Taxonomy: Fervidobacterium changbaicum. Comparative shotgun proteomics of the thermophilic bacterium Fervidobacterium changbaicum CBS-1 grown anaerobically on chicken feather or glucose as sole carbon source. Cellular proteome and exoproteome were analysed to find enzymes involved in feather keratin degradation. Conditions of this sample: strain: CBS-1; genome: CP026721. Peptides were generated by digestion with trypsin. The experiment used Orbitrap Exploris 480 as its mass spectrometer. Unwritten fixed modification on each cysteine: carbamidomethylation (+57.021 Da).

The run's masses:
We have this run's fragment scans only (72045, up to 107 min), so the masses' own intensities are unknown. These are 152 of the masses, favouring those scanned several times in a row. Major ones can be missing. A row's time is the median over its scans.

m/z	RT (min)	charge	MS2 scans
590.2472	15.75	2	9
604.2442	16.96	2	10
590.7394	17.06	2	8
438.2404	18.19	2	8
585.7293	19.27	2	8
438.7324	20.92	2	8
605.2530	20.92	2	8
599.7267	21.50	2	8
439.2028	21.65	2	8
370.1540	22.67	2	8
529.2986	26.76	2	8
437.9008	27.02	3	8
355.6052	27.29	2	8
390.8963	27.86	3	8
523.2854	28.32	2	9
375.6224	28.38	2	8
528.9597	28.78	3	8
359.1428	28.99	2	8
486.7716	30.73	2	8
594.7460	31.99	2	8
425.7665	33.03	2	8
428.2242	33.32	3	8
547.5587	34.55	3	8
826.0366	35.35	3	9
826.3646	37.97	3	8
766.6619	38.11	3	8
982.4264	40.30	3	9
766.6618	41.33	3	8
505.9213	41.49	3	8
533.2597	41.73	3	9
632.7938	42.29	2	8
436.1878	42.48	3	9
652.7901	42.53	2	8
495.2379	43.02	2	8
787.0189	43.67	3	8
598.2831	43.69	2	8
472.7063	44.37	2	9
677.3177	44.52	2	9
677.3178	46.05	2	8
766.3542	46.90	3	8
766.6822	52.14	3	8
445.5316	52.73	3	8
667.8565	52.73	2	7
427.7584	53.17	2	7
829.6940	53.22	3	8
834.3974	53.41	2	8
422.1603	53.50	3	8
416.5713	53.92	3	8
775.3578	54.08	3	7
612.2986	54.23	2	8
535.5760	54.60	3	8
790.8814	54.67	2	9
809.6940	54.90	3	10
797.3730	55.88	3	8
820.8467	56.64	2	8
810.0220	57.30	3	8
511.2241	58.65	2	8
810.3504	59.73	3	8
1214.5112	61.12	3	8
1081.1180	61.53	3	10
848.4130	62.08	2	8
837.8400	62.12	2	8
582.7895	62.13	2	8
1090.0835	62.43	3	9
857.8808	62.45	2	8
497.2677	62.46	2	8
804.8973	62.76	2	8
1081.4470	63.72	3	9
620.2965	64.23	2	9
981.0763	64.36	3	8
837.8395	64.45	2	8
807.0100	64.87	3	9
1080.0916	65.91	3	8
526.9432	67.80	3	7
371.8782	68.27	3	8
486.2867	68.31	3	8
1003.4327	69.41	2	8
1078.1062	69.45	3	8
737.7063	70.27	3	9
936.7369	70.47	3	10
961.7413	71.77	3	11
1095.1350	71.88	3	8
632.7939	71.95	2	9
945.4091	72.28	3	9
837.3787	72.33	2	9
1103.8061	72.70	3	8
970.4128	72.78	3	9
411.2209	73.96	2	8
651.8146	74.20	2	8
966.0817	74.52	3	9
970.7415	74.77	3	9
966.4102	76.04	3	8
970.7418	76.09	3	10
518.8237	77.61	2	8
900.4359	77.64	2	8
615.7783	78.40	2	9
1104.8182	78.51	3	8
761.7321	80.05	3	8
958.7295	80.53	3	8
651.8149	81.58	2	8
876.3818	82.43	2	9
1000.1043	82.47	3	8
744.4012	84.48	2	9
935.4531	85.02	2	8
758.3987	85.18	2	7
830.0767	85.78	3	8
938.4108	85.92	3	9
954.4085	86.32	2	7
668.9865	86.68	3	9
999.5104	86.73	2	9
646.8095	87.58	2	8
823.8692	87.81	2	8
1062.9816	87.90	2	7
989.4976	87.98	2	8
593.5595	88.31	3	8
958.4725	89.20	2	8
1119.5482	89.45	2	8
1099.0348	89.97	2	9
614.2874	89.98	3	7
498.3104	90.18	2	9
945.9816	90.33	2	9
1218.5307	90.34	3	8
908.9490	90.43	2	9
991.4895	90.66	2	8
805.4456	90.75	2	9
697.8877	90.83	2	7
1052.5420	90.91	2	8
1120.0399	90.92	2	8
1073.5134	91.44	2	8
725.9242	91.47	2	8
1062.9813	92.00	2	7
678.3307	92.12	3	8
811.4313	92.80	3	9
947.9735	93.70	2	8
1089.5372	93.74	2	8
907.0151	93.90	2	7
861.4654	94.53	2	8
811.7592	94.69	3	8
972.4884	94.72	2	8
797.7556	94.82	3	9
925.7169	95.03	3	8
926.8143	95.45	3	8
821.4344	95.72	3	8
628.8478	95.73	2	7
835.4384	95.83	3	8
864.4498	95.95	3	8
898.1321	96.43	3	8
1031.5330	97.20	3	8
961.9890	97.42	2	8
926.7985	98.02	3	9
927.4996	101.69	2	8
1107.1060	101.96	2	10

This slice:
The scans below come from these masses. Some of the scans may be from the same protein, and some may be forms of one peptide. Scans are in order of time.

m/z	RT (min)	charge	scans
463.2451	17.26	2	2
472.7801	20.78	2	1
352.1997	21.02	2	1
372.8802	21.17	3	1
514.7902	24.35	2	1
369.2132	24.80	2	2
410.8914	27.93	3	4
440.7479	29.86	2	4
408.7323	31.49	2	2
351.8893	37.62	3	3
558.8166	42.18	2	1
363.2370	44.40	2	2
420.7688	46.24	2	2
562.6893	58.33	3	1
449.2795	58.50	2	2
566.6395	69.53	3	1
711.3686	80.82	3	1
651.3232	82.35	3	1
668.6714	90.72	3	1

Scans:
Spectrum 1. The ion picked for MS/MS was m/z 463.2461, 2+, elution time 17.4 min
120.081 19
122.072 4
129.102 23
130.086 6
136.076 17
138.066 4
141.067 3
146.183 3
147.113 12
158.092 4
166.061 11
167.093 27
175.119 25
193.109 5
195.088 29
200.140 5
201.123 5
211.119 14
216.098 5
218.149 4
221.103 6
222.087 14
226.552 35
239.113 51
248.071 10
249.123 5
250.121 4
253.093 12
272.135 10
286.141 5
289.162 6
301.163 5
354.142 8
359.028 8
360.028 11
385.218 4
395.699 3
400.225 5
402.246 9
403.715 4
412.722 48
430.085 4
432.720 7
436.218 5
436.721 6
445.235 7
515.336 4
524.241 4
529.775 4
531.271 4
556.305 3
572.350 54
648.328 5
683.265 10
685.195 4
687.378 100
Peptide matches:
1. THDGLINR (prob. 99%)
Source protein: DegV family protein (CBS1_09840, A0ABX5QU67)
Peak annotations: 687.378: y6; 572.350: y5; 239.113: b2; 412.722: y7++; 175.119: y1; 211.119: a2; 253.093: internal-HD; 272.135: y2-NH3; 402.246: y3; 354.142: b3; 289.162: y2; 221.103: b2-H2O; 286.141: internal-DGL; 403.715: y7-H2O++; 385.218: y3-NH3; 158.092: y1-NH3; 524.241: b5

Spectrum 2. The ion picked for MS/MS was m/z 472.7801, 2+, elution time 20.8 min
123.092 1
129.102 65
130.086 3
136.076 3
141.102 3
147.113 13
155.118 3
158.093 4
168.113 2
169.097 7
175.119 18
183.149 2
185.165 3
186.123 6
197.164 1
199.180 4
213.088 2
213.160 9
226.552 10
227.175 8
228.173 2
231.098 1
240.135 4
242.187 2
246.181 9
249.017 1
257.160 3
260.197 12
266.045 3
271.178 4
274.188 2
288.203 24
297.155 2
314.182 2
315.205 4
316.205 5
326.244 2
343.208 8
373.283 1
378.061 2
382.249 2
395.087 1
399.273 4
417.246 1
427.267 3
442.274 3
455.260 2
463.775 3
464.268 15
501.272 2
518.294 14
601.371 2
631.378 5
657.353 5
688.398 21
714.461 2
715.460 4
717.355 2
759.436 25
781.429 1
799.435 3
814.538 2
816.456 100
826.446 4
Peptide matches:
1. KGAGITELR (prob. 99%)
Source protein: Small ribosomal subunit protein uS3 (rpsC, A0ABX5QRH3)
Peak annotations: 816.456: y8; 759.436: y7; 288.203: y2; 688.398: y6; 175.119: y1; 464.268: parent-NH3++; 518.294: y4; 169.097: b2-NH3; 186.123: b2; 631.378: y5; 657.353: b7; 271.178: y2-NH3; 240.135: b3-NH3; 158.093: y1-NH3; 399.273: a5; 799.435: y8-NH3; 463.775: parent-H2O++; 257.160: b3; 427.267: b5; 213.088: internal-TE-H2O; 314.182: b4; 297.155: b4-NH3; 501.272: y4-NH3; 168.113: b2-H2O; 231.098: internal-TE; 417.246: y3

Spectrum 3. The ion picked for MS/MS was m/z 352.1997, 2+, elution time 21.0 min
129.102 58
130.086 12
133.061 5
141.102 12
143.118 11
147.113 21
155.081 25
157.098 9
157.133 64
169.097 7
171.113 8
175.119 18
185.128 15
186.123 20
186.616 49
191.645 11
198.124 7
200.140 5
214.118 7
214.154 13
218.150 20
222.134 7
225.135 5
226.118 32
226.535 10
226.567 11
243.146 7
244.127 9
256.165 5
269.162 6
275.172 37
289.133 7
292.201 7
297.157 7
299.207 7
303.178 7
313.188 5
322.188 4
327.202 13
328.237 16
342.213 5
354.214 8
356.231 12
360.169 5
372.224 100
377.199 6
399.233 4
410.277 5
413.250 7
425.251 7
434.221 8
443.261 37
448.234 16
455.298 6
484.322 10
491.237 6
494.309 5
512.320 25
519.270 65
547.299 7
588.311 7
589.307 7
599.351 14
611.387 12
Peptide matches:
1. AIAAAMR (prob. 85%)
Source protein: Small ribosomal subunit protein uS3 (rpsC, A0ABX5QRH3)
Peak annotations: 519.270: y5; 157.133: a2; 175.119: y1; 448.234: y4; 185.128: b2; 327.202: b4; 289.133: y2-NH3; 214.118: internal-AAA; 299.207: a4; 377.199: y3; 360.169: y3-NH3; 256.165: b3

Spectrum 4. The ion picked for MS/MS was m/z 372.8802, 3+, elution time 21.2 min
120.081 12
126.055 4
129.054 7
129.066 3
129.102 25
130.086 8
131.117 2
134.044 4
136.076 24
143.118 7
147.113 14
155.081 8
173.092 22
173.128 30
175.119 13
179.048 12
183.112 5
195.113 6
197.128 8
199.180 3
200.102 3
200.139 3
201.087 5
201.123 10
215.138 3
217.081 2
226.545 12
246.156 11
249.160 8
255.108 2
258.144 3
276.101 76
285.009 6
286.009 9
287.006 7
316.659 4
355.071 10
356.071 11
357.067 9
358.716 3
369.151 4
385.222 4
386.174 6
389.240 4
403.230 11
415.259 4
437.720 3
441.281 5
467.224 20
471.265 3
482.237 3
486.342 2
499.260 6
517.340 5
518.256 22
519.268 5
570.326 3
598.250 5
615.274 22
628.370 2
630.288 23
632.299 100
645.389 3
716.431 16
Peptide matches:
1. AESIAQKIEK (prob. 90%)
Source protein: Small ribosomal subunit protein uS3 (rpsC, A0ABX5QRH3)
Peak annotations: 129.102: y1-H2O; 173.092: a2; 716.431: y6; 147.113: y1; 130.086: y1-NH3; 517.340: y4; 201.087: b2; 415.259: y7++; 389.240: y3; 358.716: y6++; 645.389: y5; 258.144: y2-H2O; 628.370: y5-NH3

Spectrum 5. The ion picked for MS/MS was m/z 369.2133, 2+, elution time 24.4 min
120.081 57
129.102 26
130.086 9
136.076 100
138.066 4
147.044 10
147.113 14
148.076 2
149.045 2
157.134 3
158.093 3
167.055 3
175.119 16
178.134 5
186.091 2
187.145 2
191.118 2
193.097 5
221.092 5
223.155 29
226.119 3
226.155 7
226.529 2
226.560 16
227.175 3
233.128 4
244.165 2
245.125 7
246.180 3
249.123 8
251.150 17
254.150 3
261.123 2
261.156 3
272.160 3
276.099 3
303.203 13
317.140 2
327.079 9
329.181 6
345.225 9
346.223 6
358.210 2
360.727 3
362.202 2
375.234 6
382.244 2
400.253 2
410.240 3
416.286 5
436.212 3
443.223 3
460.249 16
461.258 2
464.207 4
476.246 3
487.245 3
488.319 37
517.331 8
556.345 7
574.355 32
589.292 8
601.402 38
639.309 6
Peptide matches:
1. YGTIGVK (prob. 99%)
Source protein: Small ribosomal subunit protein uS3 (rpsC, A0ABX5QRH3)
Peak annotations: 136.076: immonium Y; 574.355: y6; 129.102: y1-H2O; 147.113: y1; 303.203: y3; 130.086: y1-NH3; 517.331: y5; 556.345: y6-H2O; 329.181: internal-GTIG; 193.097: a2; 221.092: b2; 416.286: y4; 254.150: internal-GTI-H2O; 272.160: internal-GTI; 246.180: y2

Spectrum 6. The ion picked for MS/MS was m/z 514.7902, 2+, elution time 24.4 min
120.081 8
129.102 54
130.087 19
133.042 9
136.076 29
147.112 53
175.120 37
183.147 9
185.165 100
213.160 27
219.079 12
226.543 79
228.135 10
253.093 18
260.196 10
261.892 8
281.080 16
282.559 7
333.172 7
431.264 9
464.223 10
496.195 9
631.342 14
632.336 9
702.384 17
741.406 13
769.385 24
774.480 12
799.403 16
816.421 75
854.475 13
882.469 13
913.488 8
Peptide matches:
1. VINAAENGIK (prob. 99%)
Source protein: DegV family protein (CBS1_09840, A0ABX5QU67)
Peak annotations: 185.165: a2; 816.421: y8; 129.102: y1-H2O; 147.112: y1; 213.160: b2; 769.385: b8; 130.087: y1-NH3; 702.384: y7; 631.342: y6; 882.469: b9; 854.475: a9; 228.135: internal-IN; 260.196: y2; 431.264: y4

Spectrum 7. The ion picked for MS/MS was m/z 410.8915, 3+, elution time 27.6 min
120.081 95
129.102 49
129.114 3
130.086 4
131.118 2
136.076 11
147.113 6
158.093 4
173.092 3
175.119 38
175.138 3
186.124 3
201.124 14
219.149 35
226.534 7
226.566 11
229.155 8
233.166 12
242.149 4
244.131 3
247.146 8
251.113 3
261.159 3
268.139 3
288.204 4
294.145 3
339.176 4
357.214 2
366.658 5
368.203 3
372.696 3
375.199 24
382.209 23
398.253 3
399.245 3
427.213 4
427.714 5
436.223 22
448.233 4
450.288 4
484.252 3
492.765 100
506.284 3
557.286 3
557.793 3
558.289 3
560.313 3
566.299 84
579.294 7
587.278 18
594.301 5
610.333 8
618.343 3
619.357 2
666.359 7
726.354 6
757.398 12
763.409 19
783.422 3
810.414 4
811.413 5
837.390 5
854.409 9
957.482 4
Peptide matches:
1. VFIQRPDAER (prob. 99%)
Source protein: Small ribosomal subunit protein uS3 (rpsC, A0ABX5QRH3)
Peak annotations: 492.765: y8++; 120.081: immonium F; 566.299: y9++; 175.119: y1; 219.149: a2; 375.199: y3; 436.223: y7++; 587.278: y5; 233.166: internal-FI-CO; 854.409: y7-NH3; 247.146: b2; 726.354: y6-NH3; 427.714: y7-NH3++; 427.213: y7-H2O++; 158.093: y1-NH3; 242.149: internal-IQ; 294.145: y5++; 261.159: internal-FI; 129.114: immonium R; 398.253: internal-IQR; 484.252: y8-NH3++

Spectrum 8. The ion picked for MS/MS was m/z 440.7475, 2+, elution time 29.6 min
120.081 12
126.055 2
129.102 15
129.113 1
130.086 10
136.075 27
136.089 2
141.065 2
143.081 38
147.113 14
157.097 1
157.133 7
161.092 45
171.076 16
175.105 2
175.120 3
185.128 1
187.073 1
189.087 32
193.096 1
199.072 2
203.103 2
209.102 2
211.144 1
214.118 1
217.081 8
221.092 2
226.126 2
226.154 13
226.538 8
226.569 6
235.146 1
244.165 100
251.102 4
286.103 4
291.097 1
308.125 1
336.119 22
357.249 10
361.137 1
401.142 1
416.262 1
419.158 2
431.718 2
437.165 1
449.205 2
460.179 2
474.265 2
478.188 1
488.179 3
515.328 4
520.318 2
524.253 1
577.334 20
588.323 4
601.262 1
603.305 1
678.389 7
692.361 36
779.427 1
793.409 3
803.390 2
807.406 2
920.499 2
Peptide matches:
1. TTYVLQR (prob. 70%)
Source protein: DegV family protein (CBS1_09840, A0ABX5QU67), if the peptide is right
Peak annotations: 136.075: immonium Y; 678.389: y5; 515.328: y4; 175.120: y1; 203.103: b2; 175.105: a2; 416.262: y3; 129.113: immonium R; 779.427: y6

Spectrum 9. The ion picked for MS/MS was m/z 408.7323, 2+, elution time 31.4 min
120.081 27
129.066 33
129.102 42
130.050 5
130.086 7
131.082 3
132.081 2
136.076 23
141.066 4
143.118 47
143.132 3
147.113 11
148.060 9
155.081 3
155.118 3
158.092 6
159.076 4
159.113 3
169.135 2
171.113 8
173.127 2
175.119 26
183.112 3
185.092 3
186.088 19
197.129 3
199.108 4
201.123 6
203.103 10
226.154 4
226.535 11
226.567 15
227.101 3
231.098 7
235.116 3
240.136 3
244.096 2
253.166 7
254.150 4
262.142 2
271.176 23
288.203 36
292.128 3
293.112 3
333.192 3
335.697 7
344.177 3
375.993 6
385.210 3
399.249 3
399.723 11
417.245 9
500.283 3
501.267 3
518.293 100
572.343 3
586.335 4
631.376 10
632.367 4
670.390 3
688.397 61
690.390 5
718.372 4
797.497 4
Relative to scan 2, the neutral mass is about 128.10 Da lighter. Recurring here: scan 2's y1, y2, y3, y4, y5 and y6. Moved by the same mass: scan 2's b3 to 129.066 (b2 here), b4 to 186.088 (b3 here).
Peptide matches:
1. GAGITELR (prob. 99%)
Source protein: Small ribosomal subunit protein uS3 (rpsC, A0ABX5QRH3)
Peak annotations: 518.293: y4; 688.397: y6; 143.118: internal-GI-CO; 288.203: y2; 129.066: b2; 175.119: y1; 271.176: y2-NH3; 186.088: b3; 399.723: parent-H2O++; 203.103: internal-TE-CO; 631.376: y5; 417.245: y3; 171.113: internal-GI; 231.098: internal-TE; 335.697: y6-H2O++; 158.092: a3; 670.390: y6-H2O; 501.267: y4-NH3; 500.283: y4-H2O

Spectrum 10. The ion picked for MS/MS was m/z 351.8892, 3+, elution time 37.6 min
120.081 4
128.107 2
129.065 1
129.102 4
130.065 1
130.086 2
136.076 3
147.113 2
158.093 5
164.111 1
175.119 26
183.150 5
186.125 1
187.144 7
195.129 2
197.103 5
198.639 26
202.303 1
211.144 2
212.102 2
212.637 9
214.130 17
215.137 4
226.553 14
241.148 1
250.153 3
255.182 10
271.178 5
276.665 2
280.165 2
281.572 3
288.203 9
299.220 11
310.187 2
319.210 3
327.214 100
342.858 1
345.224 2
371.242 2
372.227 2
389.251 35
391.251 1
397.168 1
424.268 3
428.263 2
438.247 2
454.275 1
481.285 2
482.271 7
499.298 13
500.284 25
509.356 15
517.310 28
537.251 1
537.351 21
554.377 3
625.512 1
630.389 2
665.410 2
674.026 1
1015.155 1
Peptide matches:
1. GRLPLQTLR (prob. 99%)
Source protein: Small ribosomal subunit protein uS3 (rpsC, A0ABX5QRH3)
Peak annotations: 327.214: b3; 389.251: y3; 517.310: y4; 175.119: y1; 500.284: y4-NH3; 537.351: b5; 214.130: b2; 509.356: a5; 499.298: y4-H2O; 299.220: a3; 212.637: b4++; 288.203: y2; 197.103: b2-NH3; 271.178: y2-NH3; 158.093: y1-NH3; 183.150: internal-LP-CO; 250.153: y4-H2O++; 424.268: b4; 310.187: b3-NH3; 665.410: b6; 371.242: y3-H2O; 211.144: internal-LP; 372.227: y3-NH3; 195.129: y3++; 630.389: y5; 186.125: y3-H2O++; 164.111: b3++

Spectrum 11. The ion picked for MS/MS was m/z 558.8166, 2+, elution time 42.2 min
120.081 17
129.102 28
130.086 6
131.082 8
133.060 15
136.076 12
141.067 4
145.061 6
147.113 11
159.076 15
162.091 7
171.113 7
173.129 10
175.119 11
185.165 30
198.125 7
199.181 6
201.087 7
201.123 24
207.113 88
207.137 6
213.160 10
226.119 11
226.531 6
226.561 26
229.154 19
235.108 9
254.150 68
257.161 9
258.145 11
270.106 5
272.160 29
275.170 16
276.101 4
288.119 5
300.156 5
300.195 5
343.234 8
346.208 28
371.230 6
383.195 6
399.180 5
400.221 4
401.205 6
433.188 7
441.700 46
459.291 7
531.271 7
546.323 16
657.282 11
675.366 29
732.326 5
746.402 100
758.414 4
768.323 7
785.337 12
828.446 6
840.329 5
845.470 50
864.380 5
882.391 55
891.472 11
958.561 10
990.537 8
Peptide matches:
1. ASLVAESIAQK (prob. 99%)
Source protein: Small ribosomal subunit protein uS3 (rpsC, A0ABX5QRH3)
Peak annotations: 746.402: y7; 254.150: b3-H2O; 845.470: y8; 185.165: internal-LV-CO; 272.160: b3; 675.366: y6; 129.102: y1-H2O; 346.208: y3; 201.123: internal-SL; 546.323: y5; 275.170: y2; 159.076: b2; 147.113: y1; 258.145: y2-NH3; 213.160: internal-LV; 958.561: y9; 173.129: internal-SL-CO; 257.161: y2-H2O; 343.234: a4; 131.082: a2; 459.291: y4; 171.113: internal-VA; 201.087: internal-AE; 371.230: b4; 401.205: internal-AESI; 130.086: y1-NH3; 828.446: y8-NH3; 300.156: internal-VAE; 270.106: internal-AES-H2O; 288.119: internal-AES; 141.067: b2-H2O; 400.221: internal-SIAQ

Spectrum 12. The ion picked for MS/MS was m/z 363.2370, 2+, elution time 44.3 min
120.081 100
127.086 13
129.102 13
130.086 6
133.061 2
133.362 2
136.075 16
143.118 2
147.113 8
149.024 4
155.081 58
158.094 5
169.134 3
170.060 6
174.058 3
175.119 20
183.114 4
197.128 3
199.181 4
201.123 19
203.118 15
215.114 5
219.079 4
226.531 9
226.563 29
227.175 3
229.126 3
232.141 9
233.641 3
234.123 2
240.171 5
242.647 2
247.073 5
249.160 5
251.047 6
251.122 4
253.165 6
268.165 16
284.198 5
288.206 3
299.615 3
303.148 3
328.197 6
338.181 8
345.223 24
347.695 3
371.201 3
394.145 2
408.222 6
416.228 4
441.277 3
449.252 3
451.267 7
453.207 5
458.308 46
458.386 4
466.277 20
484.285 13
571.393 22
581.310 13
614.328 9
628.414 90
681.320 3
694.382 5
Peptide matches:
1. PGILIGR (prob. 99%)
Source protein: Small ribosomal subunit protein uS3 (rpsC, A0ABX5QRH3)
Peak annotations: 628.414: y6; 155.081: b2; 458.308: y4; 345.223: y3; 571.393: y5; 175.119: y1; 268.165: b3; 127.086: a2; 232.141: y2; 328.197: y3-NH3; 284.198: internal-GIL; 158.094: y1-NH3; 240.171: a3; 215.114: y2-NH3; 199.181: internal-IL-CO; 227.175: internal-IL; 441.277: y4-NH3

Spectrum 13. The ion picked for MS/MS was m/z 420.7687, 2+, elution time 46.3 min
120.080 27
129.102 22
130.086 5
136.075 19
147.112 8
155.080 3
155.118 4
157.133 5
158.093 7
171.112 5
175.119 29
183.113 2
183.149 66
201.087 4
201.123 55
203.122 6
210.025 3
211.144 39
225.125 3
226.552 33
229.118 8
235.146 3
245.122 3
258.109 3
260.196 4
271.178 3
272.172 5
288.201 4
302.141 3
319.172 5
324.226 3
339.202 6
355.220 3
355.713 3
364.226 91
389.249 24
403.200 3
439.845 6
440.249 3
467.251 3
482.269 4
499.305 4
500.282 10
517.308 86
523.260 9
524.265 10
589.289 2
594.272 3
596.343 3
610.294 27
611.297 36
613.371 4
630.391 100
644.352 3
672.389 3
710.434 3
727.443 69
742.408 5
Relative to scan 10, the neutral mass is about 213.12 Da lighter. Recurring here: that scan's y1, y2, y3, y4 and y5. Shifted by that mass: that scan's b4 to 211.144 (b2 here), b5 to 324.226 (b3 here).
Peptide matches:
1. LPLQTLR (prob. 99%)
Source protein: Small ribosomal subunit protein uS3 (rpsC, A0ABX5QRH3)
Peak annotations: 630.391: y5; 364.226: y6++; 517.308: y4; 727.443: y6; 183.149: a2; 211.144: b2; 175.119: y1; 389.249: y3; 500.282: y4-NH3; 158.093: y1-NH3; 339.202: internal-PLQ; 288.201: y2; 613.371: y5-NH3; 440.249: internal-PLQT; 355.220: y6-H2O++; 355.713: y6-NH3++; 271.178: y2-NH3; 324.226: b3

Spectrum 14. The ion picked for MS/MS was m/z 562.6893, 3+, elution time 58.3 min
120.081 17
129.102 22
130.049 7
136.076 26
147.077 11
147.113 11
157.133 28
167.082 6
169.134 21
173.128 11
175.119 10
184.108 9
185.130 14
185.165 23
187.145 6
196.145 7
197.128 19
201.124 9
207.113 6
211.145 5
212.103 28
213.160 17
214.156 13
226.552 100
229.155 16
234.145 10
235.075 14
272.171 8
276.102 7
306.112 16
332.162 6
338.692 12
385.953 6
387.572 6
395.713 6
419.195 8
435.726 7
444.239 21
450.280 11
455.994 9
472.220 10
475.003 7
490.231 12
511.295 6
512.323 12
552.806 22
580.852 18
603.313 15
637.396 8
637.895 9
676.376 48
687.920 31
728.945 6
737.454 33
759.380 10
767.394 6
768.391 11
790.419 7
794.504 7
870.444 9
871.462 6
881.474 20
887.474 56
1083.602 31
Peptide matches:
1. VLVTIHAARPGILIGR (prob. 90%)
Source protein: Small ribosomal subunit protein uS3 (rpsC, A0ABX5QRH3)
Peak annotations: 737.454: y14++; 687.920: y13++; 185.165: a2; 580.852: y11++; 213.160: b2; 512.323: y10++; 175.119: y1; 637.895: y12++ iso1; 637.396: y12++; 728.945: y14-NH3++
Looks chimeric with: ALM(ox)SAIPVPNPEFRK, 3+, precursor 562.64. Ions: 147.113: y1; 185.130: b2; 332.162: b3; 419.195: b4; 450.280: y3; 490.231: b5; 603.313: b6; 676.376: y5; 790.419: y6; 887.474: y7

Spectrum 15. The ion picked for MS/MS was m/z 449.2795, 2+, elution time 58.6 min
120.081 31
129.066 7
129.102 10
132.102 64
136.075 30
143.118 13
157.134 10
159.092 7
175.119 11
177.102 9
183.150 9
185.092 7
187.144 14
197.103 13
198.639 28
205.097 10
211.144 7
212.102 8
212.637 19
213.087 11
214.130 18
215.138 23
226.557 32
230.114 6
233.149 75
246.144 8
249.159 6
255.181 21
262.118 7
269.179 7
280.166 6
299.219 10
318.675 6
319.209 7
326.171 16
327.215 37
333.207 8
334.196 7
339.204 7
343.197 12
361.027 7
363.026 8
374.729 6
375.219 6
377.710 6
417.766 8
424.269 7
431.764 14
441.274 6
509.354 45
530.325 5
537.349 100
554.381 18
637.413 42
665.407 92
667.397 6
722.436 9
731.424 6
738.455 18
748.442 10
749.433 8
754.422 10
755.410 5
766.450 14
Against scan 10, the neutral mass is about 156.10 Da lighter. The peaks in common include that scan's b2, b3, b4, b4++, b5 and b6. Moved by the same mass: that scan's y2 to 132.102 (y1 here), y3 to 233.149 (y2 here).
Peptide matches:
1. GRLPLQTL (prob. 99%)
Source protein: Small ribosomal subunit protein uS3 (rpsC, A0ABX5QRH3)
Peak annotations: 537.349: b5; 665.407: b6; 233.149: y2; 132.102: y1; 509.354: a5; 637.413: a6; 327.215: b3; 215.138: y2-H2O; 212.637: b4++; 214.130: b2; 738.455: a7; 766.450: b7; 197.103: b2-NH3; 343.197: y3-H2O; 299.219: a3; 748.442: b7-H2O; 183.150: internal-LP-CO; 749.433: b7-NH3; 212.102: internal-QT-H2O; 333.207: b6++; 211.144: internal-LP; 269.179: b5++; 424.269: b4; 339.204: internal-PLQ; 374.729: b7-H2O++; 667.397: y6-NH3; 375.219: b7-NH3++; 230.114: internal-QT

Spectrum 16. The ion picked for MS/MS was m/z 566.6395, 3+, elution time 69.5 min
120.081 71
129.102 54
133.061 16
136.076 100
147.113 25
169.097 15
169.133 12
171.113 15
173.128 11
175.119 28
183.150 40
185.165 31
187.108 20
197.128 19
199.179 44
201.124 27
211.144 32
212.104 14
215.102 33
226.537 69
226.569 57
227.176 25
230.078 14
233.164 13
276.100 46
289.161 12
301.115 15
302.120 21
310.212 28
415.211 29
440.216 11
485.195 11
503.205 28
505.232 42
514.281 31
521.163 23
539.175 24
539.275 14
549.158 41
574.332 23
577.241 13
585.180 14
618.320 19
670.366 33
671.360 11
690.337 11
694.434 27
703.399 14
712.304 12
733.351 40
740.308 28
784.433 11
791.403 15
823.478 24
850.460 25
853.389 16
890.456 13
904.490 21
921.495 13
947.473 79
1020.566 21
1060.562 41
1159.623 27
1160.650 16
Peptide matches:
1. VDNPIVIGGYGVVHMK (prob. 99%)
Source protein: DegV family protein (CBS1_09840, A0ABX5QU67)
Peak annotations: 136.076: immonium Y; 947.473: y9; 129.102: y1-H2O; 1060.562: y10; 215.102: b2; 670.366: y6; 514.281: y4; 415.211: y3; 310.212: internal-PIV; 1159.623: y11; 147.113: y1; 187.108: a2; 791.403: y15-NH3++; 539.275: b5; 890.456: y8; 440.216: internal-DNPI

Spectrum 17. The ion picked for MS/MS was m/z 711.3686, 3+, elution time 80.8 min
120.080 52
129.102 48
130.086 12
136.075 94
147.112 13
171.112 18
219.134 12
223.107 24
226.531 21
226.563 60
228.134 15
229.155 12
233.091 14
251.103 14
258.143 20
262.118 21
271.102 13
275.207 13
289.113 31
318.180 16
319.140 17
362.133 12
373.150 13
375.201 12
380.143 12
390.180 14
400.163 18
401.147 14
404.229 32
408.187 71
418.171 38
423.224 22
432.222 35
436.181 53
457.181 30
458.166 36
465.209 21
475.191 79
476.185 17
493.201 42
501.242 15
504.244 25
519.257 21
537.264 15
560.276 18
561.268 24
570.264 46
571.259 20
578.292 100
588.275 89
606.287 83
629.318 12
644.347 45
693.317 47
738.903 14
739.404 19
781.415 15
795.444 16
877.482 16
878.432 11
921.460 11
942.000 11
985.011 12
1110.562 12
Peptide matches:
1. YSEYLLEDEAIRDFIKK (prob. 90%)
Source protein: Small ribosomal subunit protein uS3 (rpsC, A0ABX5QRH3)
Peak annotations: 136.075: immonium Y; 120.080: immonium F; 129.102: y1-H2O; 223.107: a2; 739.404: y12++ iso1; 795.444: y13++; 738.903: y12++; 233.091: b2-H2O; 251.103: b2; 147.112: y1; 275.207: y2; 380.143: b3; 985.011: y16++; 130.086: y1-NH3; 362.133: b3-H2O

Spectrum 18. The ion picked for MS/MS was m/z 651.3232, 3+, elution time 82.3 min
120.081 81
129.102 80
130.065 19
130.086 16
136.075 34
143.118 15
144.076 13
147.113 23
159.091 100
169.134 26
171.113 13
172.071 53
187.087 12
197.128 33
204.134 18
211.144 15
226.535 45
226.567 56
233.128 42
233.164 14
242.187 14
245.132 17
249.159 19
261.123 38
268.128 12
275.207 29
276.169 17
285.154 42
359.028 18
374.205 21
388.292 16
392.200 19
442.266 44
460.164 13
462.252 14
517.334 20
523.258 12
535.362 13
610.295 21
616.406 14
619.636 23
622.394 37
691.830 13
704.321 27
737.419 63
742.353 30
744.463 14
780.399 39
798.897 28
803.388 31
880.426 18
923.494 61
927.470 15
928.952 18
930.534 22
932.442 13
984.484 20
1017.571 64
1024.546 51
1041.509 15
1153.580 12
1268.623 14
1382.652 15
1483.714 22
Peptide matches:
1. LGLTTDWDAQWFNEKK (prob. 50%)
Source protein: Small ribosomal subunit protein uS3 (rpsC, A0ABX5QRH3), if the peptide is right
Peak annotations: 159.091: immonium W; 120.081: immonium F; 129.102: y1-H2O; 275.207: y2; 147.113: y1; 130.086: y1-NH3; 143.118: a2; 171.113: b2
Looks chimeric with: NGISWQVSLLGK, 2+, precursor 651.36. Ions: 172.071: b2; 204.134: y2; 285.154: b3; 517.334: y5; 616.406: y6; 744.463: y7; 930.534: y8; 1017.571: y9

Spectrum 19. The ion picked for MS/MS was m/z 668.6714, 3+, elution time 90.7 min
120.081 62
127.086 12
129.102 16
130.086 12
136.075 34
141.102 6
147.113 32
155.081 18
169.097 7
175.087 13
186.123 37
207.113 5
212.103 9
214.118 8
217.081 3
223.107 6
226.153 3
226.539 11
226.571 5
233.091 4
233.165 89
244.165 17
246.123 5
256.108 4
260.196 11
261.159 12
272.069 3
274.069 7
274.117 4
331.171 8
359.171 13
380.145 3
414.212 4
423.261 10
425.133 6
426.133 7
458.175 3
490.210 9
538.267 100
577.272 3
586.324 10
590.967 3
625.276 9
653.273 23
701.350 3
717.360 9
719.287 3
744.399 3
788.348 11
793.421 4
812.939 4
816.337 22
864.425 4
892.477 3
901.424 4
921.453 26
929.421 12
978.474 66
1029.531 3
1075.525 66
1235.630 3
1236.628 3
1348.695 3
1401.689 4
Peptide matches:
1. YSEYLLEDEAIRDFIK (prob. 90%)
Source protein: Small ribosomal subunit protein uS3 (rpsC, A0ABX5QRH3)
Peak annotations: 120.081: immonium F; 136.075: immonium Y; 147.113: y1; 129.102: y1-H2O; 130.086: y1-NH3; 260.196: y2; 223.107: a2; 233.091: b2-H2O; 812.939: y13++; 1236.628: y10 iso1; 380.145: b3; 1348.695: y11; 1235.630: y10
Looks chimeric with: FIPGGFMYYIK, 2+, precursor 668.34. Ions: 261.159: b2; 423.261: y3; 586.324: y4; 717.360: y5; 921.453: y7; 978.474: y8; 1075.525: y9

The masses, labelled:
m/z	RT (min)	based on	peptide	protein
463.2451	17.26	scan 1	THDGLINR	DegV family protein (A0ABX5QU67)
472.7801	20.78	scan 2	KGAGITELR	rpsC
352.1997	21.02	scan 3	AIAAAMR	rpsC
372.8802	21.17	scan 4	AESIAQKIEK	rpsC
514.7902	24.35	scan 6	VINAAENGIK	DegV family protein (A0ABX5QU67)
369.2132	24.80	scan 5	YGTIGVK	rpsC
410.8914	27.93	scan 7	VFIQRPDAER	rpsC
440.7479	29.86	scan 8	TTYVLQR (uncertain)	DegV family protein (A0ABX5QU67), if the peptide is right
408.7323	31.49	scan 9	GAGITELR	rpsC
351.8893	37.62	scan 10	GRLPLQTLR	rpsC
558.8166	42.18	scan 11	ASLVAESIAQK	rpsC
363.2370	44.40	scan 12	PGILIGR	rpsC
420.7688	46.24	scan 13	LPLQTLR	rpsC
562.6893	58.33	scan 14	VLVTIHAARPGILIGR	rpsC
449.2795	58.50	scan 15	GRLPLQTL	rpsC
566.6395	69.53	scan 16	VDNPIVIGGYGVVHMK	DegV family protein (A0ABX5QU67)
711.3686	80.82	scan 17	YSEYLLEDEAIRDFIKK	rpsC
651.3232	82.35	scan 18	LGLTTDWDAQWFNEKK (only a guess)	rpsC, if the peptide is right
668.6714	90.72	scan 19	YSEYLLEDEAIRDFIK	rpsC

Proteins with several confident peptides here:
- Scans 1, 6 and 16: 3 peptides of DegV family protein (CBS1_09840, A0ABX5QU67). These scans cover residues 129-138, 202-209 and 221-236 of its 275 residues. Scan 8 may belong here too.
- Scans 2, 3, 4, 5, 7, 9, 10, 11, 12, 13, 14, 15, 17 and 19: 14 peptides of Small ribosomal subunit protein uS3 (rpsC, A0ABX5QRH3). These scans cover residues 28-44, 54-88, 113-126, 137-143, 171-179 and 193-199 of its 209 residues. Scan 18 may belong here too.